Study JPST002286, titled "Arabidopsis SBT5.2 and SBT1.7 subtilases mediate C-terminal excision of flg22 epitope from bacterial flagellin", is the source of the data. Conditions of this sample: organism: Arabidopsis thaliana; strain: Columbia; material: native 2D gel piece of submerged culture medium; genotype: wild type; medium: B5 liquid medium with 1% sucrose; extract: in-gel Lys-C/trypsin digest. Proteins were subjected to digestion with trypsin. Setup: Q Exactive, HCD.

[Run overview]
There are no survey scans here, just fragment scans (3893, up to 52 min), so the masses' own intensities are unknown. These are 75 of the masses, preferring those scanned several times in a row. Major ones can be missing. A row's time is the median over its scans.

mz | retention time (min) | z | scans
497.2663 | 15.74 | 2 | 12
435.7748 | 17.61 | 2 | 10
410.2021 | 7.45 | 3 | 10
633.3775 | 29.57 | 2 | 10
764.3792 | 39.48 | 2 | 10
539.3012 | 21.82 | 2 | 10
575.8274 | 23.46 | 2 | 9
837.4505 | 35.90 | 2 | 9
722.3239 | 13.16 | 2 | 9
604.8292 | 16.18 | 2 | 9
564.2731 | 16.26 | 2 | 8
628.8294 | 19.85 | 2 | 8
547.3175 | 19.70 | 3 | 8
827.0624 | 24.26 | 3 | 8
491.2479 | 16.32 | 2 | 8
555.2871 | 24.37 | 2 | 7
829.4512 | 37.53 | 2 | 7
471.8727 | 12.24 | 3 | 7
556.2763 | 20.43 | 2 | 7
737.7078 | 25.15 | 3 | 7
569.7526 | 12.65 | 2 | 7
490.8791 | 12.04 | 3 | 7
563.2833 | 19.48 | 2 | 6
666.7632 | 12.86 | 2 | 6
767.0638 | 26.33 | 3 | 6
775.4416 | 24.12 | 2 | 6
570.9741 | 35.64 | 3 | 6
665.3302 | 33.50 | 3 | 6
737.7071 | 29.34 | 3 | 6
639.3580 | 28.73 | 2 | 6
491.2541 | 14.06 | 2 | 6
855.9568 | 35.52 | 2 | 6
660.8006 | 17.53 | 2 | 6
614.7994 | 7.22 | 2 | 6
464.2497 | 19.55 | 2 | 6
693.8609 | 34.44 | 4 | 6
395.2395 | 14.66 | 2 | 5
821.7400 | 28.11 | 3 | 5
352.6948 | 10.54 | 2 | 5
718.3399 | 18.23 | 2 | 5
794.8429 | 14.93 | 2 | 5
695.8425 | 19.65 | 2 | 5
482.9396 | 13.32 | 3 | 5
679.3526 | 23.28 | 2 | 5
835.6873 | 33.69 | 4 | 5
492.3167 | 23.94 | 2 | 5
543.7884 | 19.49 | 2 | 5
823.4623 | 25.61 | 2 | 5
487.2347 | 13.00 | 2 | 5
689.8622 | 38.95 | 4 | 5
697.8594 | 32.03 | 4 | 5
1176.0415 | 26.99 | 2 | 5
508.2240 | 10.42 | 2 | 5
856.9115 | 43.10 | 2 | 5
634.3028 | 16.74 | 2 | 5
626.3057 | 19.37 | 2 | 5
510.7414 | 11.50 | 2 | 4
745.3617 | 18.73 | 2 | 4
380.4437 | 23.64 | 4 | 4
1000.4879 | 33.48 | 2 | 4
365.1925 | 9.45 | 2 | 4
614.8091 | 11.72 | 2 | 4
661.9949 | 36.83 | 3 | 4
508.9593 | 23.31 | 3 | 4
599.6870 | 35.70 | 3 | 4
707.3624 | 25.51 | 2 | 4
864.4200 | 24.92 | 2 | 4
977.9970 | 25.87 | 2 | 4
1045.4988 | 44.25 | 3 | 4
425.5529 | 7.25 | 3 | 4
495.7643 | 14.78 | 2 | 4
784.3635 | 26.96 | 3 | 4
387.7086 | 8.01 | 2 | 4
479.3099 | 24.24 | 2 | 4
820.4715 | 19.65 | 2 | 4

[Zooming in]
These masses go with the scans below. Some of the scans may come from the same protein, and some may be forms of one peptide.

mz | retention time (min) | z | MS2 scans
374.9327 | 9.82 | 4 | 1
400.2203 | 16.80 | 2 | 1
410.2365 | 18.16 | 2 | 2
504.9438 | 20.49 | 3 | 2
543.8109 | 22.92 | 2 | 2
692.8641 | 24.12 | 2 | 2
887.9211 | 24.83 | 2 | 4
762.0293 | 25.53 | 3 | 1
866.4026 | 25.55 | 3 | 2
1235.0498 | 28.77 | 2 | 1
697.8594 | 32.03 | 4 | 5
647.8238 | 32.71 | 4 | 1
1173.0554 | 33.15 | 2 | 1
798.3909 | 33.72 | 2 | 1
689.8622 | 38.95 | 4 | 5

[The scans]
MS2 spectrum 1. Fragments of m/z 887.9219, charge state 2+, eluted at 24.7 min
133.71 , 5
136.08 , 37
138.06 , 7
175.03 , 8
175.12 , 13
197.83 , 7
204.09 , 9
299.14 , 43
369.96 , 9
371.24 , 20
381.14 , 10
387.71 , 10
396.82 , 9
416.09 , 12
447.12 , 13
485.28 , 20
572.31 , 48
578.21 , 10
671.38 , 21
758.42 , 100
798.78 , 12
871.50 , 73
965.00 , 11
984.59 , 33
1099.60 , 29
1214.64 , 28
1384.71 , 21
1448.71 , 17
Leading candidate: YYSM[Oxidation]DDLLSVSNPVR, probability 99%
Protein: Fasciclin-like arabinogalactan protein 9 (FLA9, Q9ZWA8, Arabidopsis thaliana)
Peak labels: 136.08 imm. Y, 175.12 y1+, 299.14 a2+, 371.24 y3+, 485.28 y4+, 572.31 y5+, 671.38 y6+, 758.42 y7+, 871.50 y8+, 984.59 y9+, 1099.60 y10+, 1214.64 y11+, 1384.71 y13-CH4SO+, 1448.71 y13+

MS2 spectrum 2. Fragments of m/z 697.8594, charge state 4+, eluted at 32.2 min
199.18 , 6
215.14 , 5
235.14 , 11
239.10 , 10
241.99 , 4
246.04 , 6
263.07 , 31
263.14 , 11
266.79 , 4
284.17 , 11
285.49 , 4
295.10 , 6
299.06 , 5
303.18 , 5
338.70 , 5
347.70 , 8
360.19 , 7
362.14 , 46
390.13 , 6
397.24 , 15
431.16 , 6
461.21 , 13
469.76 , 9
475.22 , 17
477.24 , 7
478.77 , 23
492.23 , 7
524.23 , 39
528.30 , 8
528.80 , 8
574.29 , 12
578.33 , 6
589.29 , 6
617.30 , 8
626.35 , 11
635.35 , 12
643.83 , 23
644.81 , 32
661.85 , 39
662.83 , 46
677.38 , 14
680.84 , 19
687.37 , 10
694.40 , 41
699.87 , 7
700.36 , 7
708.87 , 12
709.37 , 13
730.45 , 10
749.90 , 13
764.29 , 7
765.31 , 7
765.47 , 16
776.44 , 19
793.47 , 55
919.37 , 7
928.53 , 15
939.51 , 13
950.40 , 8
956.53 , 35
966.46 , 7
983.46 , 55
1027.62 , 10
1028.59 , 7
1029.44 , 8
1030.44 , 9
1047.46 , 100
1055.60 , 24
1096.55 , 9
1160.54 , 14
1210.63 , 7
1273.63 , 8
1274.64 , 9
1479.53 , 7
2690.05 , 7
Leading candidate: QQRPLAVYVVDM[Oxidation]VLLPGEM[Oxidation]FGEHK, probability 99%
Protein: Fasciclin-like arabinogalactan protein 9 (FLA9, Q9ZWA8, Arabidopsis thaliana)
Peak labels: 235.14 int. VY-CO, 263.07 int. DM[Oxidation], 263.14 int. VY, 284.17 y2+, 303.18 b5-H2O++, 338.70 b6-H2O++, 347.70 b6++, 360.19 int. M[Oxidation]VL, 362.14 int. VDM[Oxidation], 397.24 b7++, 461.21 int. VVDM[Oxidation], 469.76 b8-H2O++, 475.22 int. DM[Oxidation]VL, 478.77 b8++, 492.23 y9-CH4SO++, 524.23 y9++, 528.30 b9++, 528.80 b9++ isotope, 617.30 y5+, 626.35 b11-H2O++, 635.35 b11++, 677.38 b6-NH3+, 694.40 b6+, 699.87 b12-H2O++, 700.36 b12-NH3++, 708.87 b12++, 765.47 a7+, 776.44 b7-NH3+, 793.47 b7+, 928.53 a8+, 939.51 b8-NH3+, 950.40 y8+, 956.53 b8+, 983.46 y9-CH4SO+, 1029.44 y9-H2O+, 1030.44 y9-NH3+, 1047.46 y9+, 1055.60 b9+, 1096.55 y10-CH4SO+, 1160.54 y10+, 1273.63 y11+, 1274.64 y11+ isotope

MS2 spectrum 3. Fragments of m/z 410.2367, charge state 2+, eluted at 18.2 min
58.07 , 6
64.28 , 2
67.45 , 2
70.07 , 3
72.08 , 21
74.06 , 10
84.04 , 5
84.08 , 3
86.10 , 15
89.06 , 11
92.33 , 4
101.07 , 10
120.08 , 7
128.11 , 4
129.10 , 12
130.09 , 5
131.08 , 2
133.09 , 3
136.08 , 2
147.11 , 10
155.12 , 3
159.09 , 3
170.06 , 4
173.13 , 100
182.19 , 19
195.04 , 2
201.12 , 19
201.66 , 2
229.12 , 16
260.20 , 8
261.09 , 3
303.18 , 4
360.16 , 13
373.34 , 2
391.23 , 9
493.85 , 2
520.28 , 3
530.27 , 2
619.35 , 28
Leading candidate: TVVEMLK, probability 99%
Protein: glucan endo-1,3-beta-D-glucosidase (AT9943_LOCUS10046, A0A7G2EIU4, Arabidopsis thaliana)
Peak labels: 72.08 imm. V, 74.06 a1+, 84.04 imm. E-H2O, 84.08 imm. K-NH3, 86.10 imm. L/I, 129.10 y1-H2O+, 130.09 y1-NH3+, 147.11 y1+, 173.13 a2+, 201.12 b2+, 229.12 int. VE, 260.20 y2+, 261.09 int. EM, 360.16 int. VEM, 391.23 y3+, 520.28 y4+, 619.35 y5+

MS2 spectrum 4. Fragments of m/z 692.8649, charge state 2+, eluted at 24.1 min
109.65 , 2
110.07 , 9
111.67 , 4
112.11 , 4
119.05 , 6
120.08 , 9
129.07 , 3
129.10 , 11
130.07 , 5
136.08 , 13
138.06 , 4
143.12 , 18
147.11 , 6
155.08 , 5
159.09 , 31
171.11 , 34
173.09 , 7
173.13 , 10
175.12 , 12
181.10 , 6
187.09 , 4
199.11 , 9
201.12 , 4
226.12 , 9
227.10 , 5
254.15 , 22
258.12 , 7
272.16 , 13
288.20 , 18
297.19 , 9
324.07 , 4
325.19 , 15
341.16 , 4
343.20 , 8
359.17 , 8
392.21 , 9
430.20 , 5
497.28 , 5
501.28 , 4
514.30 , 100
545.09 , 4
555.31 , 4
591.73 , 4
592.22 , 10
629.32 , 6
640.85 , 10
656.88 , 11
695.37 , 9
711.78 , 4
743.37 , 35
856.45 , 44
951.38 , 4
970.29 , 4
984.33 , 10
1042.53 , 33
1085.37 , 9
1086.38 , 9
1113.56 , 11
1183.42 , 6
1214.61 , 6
Leading candidate: VATAWLNDPEIR, probability 99%
Protein: Serine carboxypeptidase-like 20 (SCPL20, Q8L7B2, Arabidopsis thaliana)
Peak labels: 143.12 a2+, 155.08 int. AT-H2O, 159.09 imm. W, 171.11 b2+, 173.09 int. AT, 175.12 y1+, 199.11 int. PE-CO, 227.10 int. PE, 254.15 b3-H2O+, 258.12 int. AW, 272.16 b3+, 288.20 y2+, 325.19 b4-H2O+, 341.16 int. TAW-H2O, 343.20 b4+, 359.17 int. TAW, 497.28 y4-NH3+, 514.30 y4+, 629.32 y5+, 743.37 y6+, 856.45 y7+, 1042.53 y8+, 1113.56 y9+, 1214.61 y10+

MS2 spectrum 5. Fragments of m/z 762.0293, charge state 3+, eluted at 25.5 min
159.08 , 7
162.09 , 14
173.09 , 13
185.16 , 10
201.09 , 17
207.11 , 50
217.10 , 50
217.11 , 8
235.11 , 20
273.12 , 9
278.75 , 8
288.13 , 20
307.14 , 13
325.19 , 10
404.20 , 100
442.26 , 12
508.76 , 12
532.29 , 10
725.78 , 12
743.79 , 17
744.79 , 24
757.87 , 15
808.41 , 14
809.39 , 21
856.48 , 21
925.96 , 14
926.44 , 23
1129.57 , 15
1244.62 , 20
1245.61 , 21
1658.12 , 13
Leading candidate: FSAESFTGNVDLC[Carbamidomethyl]GGPLKPC[Carbamidomethyl]K, probability 99%
Protein: Probable inactive receptor kinase At2g26730 (At2g26730, O48788, Arabidopsis thaliana)
Peak labels: 159.08 int. SA, 173.09 int. AE-CO, 201.09 int. AE, 207.11 a2+, 217.10 b2-H2O+, 235.11 b2+, 273.12 int. TGN, 288.13 b3-H2O+, 307.14 y2+, 325.19 int. GGPL, 404.20 y3+, 508.76 y9++, 532.29 y4+, 757.87 y14++, 808.41 y15++, 856.48 y8+, 1129.57 y10+, 1244.62 y11+

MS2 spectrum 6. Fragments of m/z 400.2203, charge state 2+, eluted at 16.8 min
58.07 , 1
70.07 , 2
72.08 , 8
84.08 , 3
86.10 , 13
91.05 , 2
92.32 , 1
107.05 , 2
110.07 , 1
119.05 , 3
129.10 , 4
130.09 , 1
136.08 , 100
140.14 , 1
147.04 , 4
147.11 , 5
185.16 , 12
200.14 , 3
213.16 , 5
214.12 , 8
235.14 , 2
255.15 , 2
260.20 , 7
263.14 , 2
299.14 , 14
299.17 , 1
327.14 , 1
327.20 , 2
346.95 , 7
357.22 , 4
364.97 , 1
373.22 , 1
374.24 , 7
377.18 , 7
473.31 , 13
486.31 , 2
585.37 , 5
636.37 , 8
Leading candidate: VNPDNIK, probability 70%
Protein: Reverse transcriptase domain-containing protein (LOC107825083, A0A1S4D2A2, Nicotiana tabacum), if the peptide is right
Peak labels: 70.07 imm. P, 72.08 imm. V, 84.08 imm. K-NH3, 86.10 imm. L/I, 129.10 y1-H2O+, 130.09 y1-NH3+, 147.11 y1+, 214.12 b2+, 260.20 y2+, 357.22 y3-NH3+, 374.24 y3+

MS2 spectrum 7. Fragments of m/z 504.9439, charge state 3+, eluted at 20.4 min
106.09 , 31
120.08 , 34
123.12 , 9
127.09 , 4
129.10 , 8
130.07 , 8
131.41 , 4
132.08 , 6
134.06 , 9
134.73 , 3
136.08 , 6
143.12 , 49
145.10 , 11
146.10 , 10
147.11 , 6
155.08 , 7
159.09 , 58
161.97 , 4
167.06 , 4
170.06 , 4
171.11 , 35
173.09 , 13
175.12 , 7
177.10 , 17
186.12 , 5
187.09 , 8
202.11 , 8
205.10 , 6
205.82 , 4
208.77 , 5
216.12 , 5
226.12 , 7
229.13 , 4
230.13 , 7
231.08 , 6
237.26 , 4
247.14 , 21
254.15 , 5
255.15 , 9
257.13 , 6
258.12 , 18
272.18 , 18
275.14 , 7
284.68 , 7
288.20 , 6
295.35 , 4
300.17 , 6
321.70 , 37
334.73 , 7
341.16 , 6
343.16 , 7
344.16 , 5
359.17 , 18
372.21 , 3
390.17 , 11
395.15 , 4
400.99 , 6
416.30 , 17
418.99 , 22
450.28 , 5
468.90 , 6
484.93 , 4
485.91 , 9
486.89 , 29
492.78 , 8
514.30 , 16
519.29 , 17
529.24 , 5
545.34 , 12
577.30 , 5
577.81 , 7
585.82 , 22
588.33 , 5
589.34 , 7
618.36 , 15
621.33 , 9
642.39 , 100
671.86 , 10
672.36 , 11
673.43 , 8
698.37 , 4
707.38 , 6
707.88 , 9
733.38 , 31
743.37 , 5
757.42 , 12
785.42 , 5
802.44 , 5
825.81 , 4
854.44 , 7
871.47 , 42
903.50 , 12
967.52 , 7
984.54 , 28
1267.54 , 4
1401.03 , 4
Against scan 4, this peptide measures about 128.09 Da heavier. The peaks in common include scan 4's b2+. Shifted by that mass: scan 4's y2+ to 416.30 (y3+ here), y4+ to 642.39 (y5+ here), y5+ to 757.42 (y6+ here), y6+ to 871.47 (y7+ here), y7+ to 984.54 (y8+ here).
Leading candidate: VATAWLNDPEIRK, probability 99%
Protein: Serine carboxypeptidase-like 20 (SCPL20, Q8L7B2, Arabidopsis thaliana)
Peak labels: 129.10 y1-H2O+, 143.12 a2+, 145.10 int. AT-CO, 147.11 y1+, 155.08 int. AT-H2O, 159.09 imm. W, 171.11 b2+, 173.09 int. AT, 230.13 int. AW-CO, 254.15 b3-H2O+, 258.12 int. AW, 272.18 int. WL-CO, 300.17 int. WL, 321.70 y5++, 341.16 int. TAW-H2O, 343.16 int. LND, 359.17 int. TAW, 416.30 y3+, 492.78 y8++, 529.24 int. WLND, 545.34 y4+, 577.30 y9-NH3++, 577.81 y9-NH3++ isotope, 585.82 y9++, 621.33 y10++, 642.39 y5+, 671.86 y11++, 672.36 y11++ isotope, 698.37 y12-H2O++, 707.38 y12++, 707.88 y12++ isotope, 757.42 y6+, 854.44 y7-NH3+, 871.47 y7+, 967.52 y8-NH3+, 984.54 y8+

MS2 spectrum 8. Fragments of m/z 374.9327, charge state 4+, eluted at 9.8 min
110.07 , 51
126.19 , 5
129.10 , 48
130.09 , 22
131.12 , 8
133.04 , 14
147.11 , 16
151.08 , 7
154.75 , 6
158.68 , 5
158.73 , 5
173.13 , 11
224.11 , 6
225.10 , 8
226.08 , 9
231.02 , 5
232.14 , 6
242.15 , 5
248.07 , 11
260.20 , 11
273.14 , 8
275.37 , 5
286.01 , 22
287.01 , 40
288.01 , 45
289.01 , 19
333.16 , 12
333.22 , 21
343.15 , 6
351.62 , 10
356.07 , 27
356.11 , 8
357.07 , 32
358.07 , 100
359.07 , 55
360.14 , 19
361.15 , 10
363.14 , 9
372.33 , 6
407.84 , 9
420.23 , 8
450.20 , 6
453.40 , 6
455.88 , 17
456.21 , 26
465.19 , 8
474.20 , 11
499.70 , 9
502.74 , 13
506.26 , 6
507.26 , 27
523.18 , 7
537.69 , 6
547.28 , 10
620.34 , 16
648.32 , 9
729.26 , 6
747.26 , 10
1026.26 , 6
Leading candidate: IQNHC[Carbamidomethyl]SHLSC[Carbamidomethyl]LK, probability 99%
Protein: Myrosinase 4 (TGG4, Q8GRX1, Arabidopsis thaliana) (or a close relative)
Peak labels: 110.07 imm. H, 129.10 y1-H2O+, 130.09 y1-NH3+, 133.04 imm. C(cam), 147.11 y1+, 242.15 b2+, 260.20 y2+, 420.23 y3+, 502.74 y8++, 507.26 y4+, 620.34 y5+

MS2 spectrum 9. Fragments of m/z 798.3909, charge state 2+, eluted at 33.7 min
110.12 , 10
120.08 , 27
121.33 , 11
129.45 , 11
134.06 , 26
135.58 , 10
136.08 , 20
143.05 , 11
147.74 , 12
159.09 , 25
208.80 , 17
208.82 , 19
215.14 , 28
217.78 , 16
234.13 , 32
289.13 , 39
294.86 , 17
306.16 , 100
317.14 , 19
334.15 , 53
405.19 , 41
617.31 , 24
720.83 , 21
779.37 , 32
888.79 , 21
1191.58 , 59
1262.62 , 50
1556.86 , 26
Leading candidate: WFAPLNEFSELDK, probability 60%
Protein: Myrosinase 4 (TGG4, Q8GRX1, Arabidopsis thaliana), if the peptide is right
Peak labels: 120.08 imm. F, 159.09 imm. W, 306.16 a2+, 334.15 b2+, 405.19 b3+, 1191.58 y10+, 1262.62 y11+

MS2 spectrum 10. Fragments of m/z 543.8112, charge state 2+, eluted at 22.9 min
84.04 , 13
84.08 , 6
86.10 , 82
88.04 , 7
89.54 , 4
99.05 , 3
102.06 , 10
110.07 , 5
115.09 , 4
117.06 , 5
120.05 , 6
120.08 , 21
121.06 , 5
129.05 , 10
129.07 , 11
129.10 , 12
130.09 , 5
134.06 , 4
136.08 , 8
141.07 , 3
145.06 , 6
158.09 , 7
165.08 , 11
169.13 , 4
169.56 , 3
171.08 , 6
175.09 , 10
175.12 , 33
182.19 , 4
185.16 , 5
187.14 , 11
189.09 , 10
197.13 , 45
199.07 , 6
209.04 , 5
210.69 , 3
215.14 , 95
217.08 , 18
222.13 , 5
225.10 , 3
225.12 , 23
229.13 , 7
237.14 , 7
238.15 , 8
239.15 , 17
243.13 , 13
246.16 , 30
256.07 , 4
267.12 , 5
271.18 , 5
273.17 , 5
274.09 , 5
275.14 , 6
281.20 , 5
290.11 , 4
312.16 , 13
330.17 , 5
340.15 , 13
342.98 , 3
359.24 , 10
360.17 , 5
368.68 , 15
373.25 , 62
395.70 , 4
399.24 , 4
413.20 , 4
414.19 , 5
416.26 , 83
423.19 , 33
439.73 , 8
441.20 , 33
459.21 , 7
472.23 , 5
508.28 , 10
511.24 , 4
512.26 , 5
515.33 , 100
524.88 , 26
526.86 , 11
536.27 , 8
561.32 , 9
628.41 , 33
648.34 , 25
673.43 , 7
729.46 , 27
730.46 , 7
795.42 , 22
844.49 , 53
Leading candidate: EIDTLVGIAR, probability 99%
Protein: LysM domain-containing GPI-anchored protein 1 (LYM1, Q93ZH0, Arabidopsis thaliana)
Peak labels: 84.04 imm. E-H2O, 86.10 imm. L/I, 88.04 imm. D, 102.06 a1+, 158.09 y1-NH3+, 175.12 y1+, 189.09 int. DT-CO, 199.07 int. DT-H2O, 215.14 a2+, 217.08 int. DT, 225.12 b2-H2O+, 229.13 y2-NH3+, 243.13 b2+, 246.16 y2+, 330.17 a3+, 340.15 b3-H2O+, 359.24 y3+, 399.24 y4-NH3+, 416.26 y4+, 441.20 b4-H2O+, 459.21 b4+, 515.33 y5+, 628.41 y6+, 729.46 y7+, 844.49 y8+

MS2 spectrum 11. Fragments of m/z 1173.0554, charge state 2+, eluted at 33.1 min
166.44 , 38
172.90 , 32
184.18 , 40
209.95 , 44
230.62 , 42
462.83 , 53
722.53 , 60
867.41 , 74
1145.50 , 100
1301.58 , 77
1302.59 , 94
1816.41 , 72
Leading candidate: QSSLGTNDIKEEMSYVSQNSK, probability 60%
Protein: Uncharacterized protein LOC142168645 (LOC142168645, A0AC58SJW8, Nicotiana tabacum), if the peptide is right
Peak labels: 1301.58 y11+, 1302.59 b12+

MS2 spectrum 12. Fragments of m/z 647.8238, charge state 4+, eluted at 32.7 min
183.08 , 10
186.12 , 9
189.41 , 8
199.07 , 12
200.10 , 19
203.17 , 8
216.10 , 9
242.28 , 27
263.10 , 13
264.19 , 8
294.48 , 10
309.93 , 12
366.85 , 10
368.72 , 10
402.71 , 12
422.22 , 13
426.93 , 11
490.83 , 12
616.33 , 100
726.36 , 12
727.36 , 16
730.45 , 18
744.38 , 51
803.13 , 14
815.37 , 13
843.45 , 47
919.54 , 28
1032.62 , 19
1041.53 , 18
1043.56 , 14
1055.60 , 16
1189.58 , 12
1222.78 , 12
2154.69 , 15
Leading candidate: AQEMFAHLLFGADTNVVQPMNVR, probability 60%
Protein: GDSL esterase/lipase 22 (GLL22, Q1H583, Arabidopsis thaliana), if the peptide is right
Peak labels: 183.08 b2-NH3+, 200.10 b2+, 216.10 int. TN, 616.33 y5+, 727.36 y6-NH3+, 744.38 y6+, 815.37 b15-NH3++, 843.45 y7+, 1041.53 b9+

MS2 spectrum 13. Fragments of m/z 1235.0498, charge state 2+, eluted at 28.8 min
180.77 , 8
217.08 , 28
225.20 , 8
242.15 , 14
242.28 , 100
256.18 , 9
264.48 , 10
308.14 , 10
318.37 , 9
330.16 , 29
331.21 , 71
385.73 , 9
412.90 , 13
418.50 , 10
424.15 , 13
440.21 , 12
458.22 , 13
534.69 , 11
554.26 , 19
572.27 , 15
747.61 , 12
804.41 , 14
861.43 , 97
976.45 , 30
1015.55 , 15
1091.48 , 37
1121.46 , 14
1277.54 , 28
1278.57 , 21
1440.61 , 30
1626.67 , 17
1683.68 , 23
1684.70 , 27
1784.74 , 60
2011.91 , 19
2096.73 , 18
Leading candidate: SELQGGITGGEYWDDGPNFDGVR, probability 99%
Protein: Jacalin-related lectin 8 (JAL8, F4IB94, Arabidopsis thaliana)
Peak labels: 217.08 b2+, 242.15 int. LQ, 330.16 b3+, 331.21 y3+, 440.21 b4-H2O+, 458.22 b4+, 554.26 b6-H2O+, 572.27 b6+, 804.41 y7+, 861.43 y8+, 976.45 y9+, 1091.48 y10+, 1277.54 y11+, 1440.61 y12+, 1626.67 y14+, 1683.68 y15+, 1784.74 y16+, 2011.91 y19+

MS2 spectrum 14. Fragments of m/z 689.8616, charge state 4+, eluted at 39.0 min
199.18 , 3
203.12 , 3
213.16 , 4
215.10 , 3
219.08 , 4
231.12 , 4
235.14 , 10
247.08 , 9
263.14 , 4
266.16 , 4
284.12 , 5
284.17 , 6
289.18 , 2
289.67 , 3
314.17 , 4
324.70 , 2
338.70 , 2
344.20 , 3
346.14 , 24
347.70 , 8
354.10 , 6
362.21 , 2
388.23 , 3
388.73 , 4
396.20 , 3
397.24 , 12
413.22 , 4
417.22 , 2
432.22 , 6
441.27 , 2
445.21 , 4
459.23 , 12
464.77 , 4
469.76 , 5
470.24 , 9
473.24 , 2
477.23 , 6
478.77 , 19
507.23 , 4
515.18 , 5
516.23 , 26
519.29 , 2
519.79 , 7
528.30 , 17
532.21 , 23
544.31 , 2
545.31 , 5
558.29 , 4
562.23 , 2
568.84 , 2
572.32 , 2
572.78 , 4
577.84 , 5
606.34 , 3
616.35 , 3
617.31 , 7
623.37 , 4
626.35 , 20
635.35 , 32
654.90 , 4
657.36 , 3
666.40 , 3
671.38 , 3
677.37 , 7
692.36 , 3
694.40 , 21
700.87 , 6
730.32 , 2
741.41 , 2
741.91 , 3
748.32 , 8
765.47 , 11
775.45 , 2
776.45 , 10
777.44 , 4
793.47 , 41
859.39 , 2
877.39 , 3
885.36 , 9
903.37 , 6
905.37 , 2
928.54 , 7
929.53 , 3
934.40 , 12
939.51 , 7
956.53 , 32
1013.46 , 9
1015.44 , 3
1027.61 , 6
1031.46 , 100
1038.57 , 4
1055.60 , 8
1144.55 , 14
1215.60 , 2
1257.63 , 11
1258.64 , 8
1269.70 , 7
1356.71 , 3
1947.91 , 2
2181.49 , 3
Relative to scan 2, this peptide measures about 31.99 Da lighter. Shared peaks include scan 2's b7++, b8+, b8++, b9+, b9++, b11++, y2+ and y5+.
Leading candidate: QQRPLAVYVVDMVLLPGEMFGEHK, probability 99%
Protein: Fasciclin-like arabinogalactan protein 9 (FLA9, Q9ZWA8, Arabidopsis thaliana)
Peak labels: 203.12 int. MV-CO, 213.16 int. VL, 215.10 int. VD, 219.08 int. DM-CO, 231.12 int. MV, 235.14 int. VY-CO, 247.08 int. DM, 263.14 int. VY, 266.16 y2-H2O+, 284.12 int. PGE, 284.17 y2+, 314.17 int. VVD, 338.70 b6-H2O++, 344.20 int. MVL, 346.14 int. VDM, 347.70 b6++, 362.21 int. VYV, 388.23 b7-H2O++, 388.73 b7-NH3++, 396.20 b3-NH3+, 397.24 b7++, 413.22 b3+, 445.21 int. VVDM, 459.23 int. DMVL, 469.76 b8-H2O++, 470.24 y4+, 477.23 int. YVVD, 478.77 b8++, 507.23 y9-H2O++, 516.23 y9++, 519.79 b9-NH3++, 528.30 b9++, 568.84 b10-H2O++, 572.78 y10++, 577.84 b10++, 606.34 b5-NH3+, 617.31 y5+, 623.37 b5+, 626.35 b11-H2O++, 635.35 b11++, 666.40 a6+, 677.37 b6-NH3+, 692.36 b12-NH3++, 694.40 b6+, 700.87 b12++, 741.41 b13-H2O++, 741.91 b13-H2O++ isotope, 765.47 a7+, 775.45 b7-H2O+, 776.45 b7-NH3+, 793.47 b7+, 877.39 y7+, 928.54 a8+, 934.40 y8+, 939.51 b8-NH3+, 956.53 b8+, 1013.46 y9-H2O+, 1027.61 a9+, 1031.46 y9+, 1038.57 b9-NH3+, 1055.60 b9+, 1144.55 y10+, 1257.63 y11+, 1269.70 b11+, 1356.71 y12+

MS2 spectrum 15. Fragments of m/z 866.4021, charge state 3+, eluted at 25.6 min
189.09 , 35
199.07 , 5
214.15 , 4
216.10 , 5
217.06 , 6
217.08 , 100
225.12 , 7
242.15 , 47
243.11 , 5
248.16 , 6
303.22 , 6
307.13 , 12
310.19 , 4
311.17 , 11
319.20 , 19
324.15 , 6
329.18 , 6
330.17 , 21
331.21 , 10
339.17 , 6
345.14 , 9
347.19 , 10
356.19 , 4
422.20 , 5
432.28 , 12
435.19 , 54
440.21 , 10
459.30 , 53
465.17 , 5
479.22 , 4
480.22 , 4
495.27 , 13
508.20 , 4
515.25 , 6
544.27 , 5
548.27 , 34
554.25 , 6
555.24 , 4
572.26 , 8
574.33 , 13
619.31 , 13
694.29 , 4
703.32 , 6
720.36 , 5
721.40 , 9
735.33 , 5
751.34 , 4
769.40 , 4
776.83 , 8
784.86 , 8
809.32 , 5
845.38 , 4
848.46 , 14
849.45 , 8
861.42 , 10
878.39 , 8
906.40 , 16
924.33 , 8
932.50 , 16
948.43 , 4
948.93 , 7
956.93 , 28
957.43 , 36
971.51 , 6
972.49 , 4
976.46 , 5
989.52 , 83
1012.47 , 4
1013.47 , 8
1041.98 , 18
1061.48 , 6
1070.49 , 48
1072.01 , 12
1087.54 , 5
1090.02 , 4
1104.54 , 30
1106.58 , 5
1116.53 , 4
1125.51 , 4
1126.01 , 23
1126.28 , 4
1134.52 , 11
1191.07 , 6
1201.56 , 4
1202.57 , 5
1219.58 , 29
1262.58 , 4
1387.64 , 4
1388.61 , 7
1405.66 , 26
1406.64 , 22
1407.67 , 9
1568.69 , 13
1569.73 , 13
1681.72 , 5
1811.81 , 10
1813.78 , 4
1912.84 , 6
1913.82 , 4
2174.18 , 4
Relative to scan 13, this peptide measures about 128.10 Da heavier. Shared peaks include scan 13's b2+, b3+ and b6+. Shifted by that mass: scan 13's y3+ to 459.30 (y4+ here), y7+ to 932.50 (y8+ here), y8+ to 989.52 (y9+ here), y9+ to 1104.54 (y10+ here), y10+ to 1219.58 (y11+ here).
Leading candidate: SELQGGITGGEYWDDGPNFDGVRK, probability 99%
Protein: Jacalin-related lectin 8 (JAL8, F4IB94, Arabidopsis thaliana)
Peak labels: 189.09 a2+, 199.07 b2-H2O+, 214.15 int. LQ-CO, 216.10 int. TGG, 217.08 b2+, 242.15 int. LQ, 243.11 int. QGG, 303.22 y2+, 329.18 int. GGIT, 330.17 b3+, 345.14 int. TGGE, 356.19 int. LQGG, 440.21 b4-H2O+, 459.30 y4+, 465.17 int. YWD, 495.27 y9++, 515.25 b5+, 544.27 a6+, 554.25 b6-H2O+, 555.24 b6-NH3+, 572.26 b6+, 574.33 y5+, 703.32 y12++, 721.40 y6+, 784.86 y13++, 906.40 y16++, 932.50 y8+, 948.43 y17-NH3++, 948.93 y17-NH3++ isotope, 956.93 y17++, 957.43 y17++ isotope, 971.51 y9-H2O+, 972.49 y9-NH3+, 989.52 y9+, 1012.47 b11-NH3+, 1013.47 y18++, 1041.98 y19++, 1061.48 y20-H2O++, 1070.49 y20++, 1104.54 y10+, 1125.51 y21-H2O++, 1126.01 y21-NH3++, 1134.52 y21++, 1191.07 y22++, 1201.56 y11-H2O+, 1202.57 y11-NH3+, 1219.58 y11+, 1387.64 y12-H2O+, 1388.61 y12-NH3+, 1405.66 y12+, 1568.69 y13+, 1811.81 y16+, 1912.84 y17+

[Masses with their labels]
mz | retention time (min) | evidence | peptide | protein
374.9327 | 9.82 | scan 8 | IQNHC[Carbamidomethyl]SHLSC[Carbamidomethyl]LK | TGG4 (or a close relative)
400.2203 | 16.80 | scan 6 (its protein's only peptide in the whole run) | VNPDNIK (uncertain) | Reverse transcriptase domain-containing protein (A0A1S4D2A2), if the peptide is right (rests on one peptide)
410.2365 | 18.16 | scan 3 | TVVEMLK | glucan endo-1,3-beta-D-glucosidase (A0A7G2EIU4)
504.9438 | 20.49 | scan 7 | VATAWLNDPEIRK | SCPL20
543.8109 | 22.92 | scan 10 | EIDTLVGIAR | LYM1
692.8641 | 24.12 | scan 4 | VATAWLNDPEIR | SCPL20
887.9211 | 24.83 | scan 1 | YYSM[Oxidation]DDLLSVSNPVR | FLA9
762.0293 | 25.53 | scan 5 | FSAESFTGNVDLC[Carbamidomethyl]GGPLKPC[Carbamidomethyl]K | At2g26730
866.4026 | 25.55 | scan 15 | SELQGGITGGEYWDDGPNFDGVRK | JAL8
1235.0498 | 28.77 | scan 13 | SELQGGITGGEYWDDGPNFDGVR | JAL8
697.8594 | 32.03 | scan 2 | QQRPLAVYVVDM[Oxidation]VLLPGEM[Oxidation]FGEHK | FLA9
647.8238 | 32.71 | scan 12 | AQEMFAHLLFGADTNVVQPMNVR (uncertain) | GLL22, if the peptide is right
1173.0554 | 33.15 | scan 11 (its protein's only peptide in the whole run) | QSSLGTNDIKEEMSYVSQNSK (uncertain) | Uncharacterized protein LOC142168645 (A0AC58SJW8), if the peptide is right (rests on one peptide)
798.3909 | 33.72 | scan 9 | WFAPLNEFSELDK (uncertain) | TGG4, if the peptide is right
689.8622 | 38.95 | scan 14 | QQRPLAVYVVDMVLLPGEMFGEHK | FLA9

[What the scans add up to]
- Scans 1, 2 and 14: 2 peptides of Fasciclin-like arabinogalactan protein 9 (FLA9, Q9ZWA8, Arabidopsis thaliana). These scans cover residues 115-129 and 168-191 of its 247 residues.
- Scans 4 and 7: 2 peptides of Serine carboxypeptidase-like 20 (SCPL20, Q8L7B2, Arabidopsis thaliana). These scans cover residues 358-370 of its 497 residues.
- Scans 13 and 15: 2 peptides of Jacalin-related lectin 8 (JAL8, F4IB94, Arabidopsis thaliana). These scans cover residues 168-191 of its 313 residues.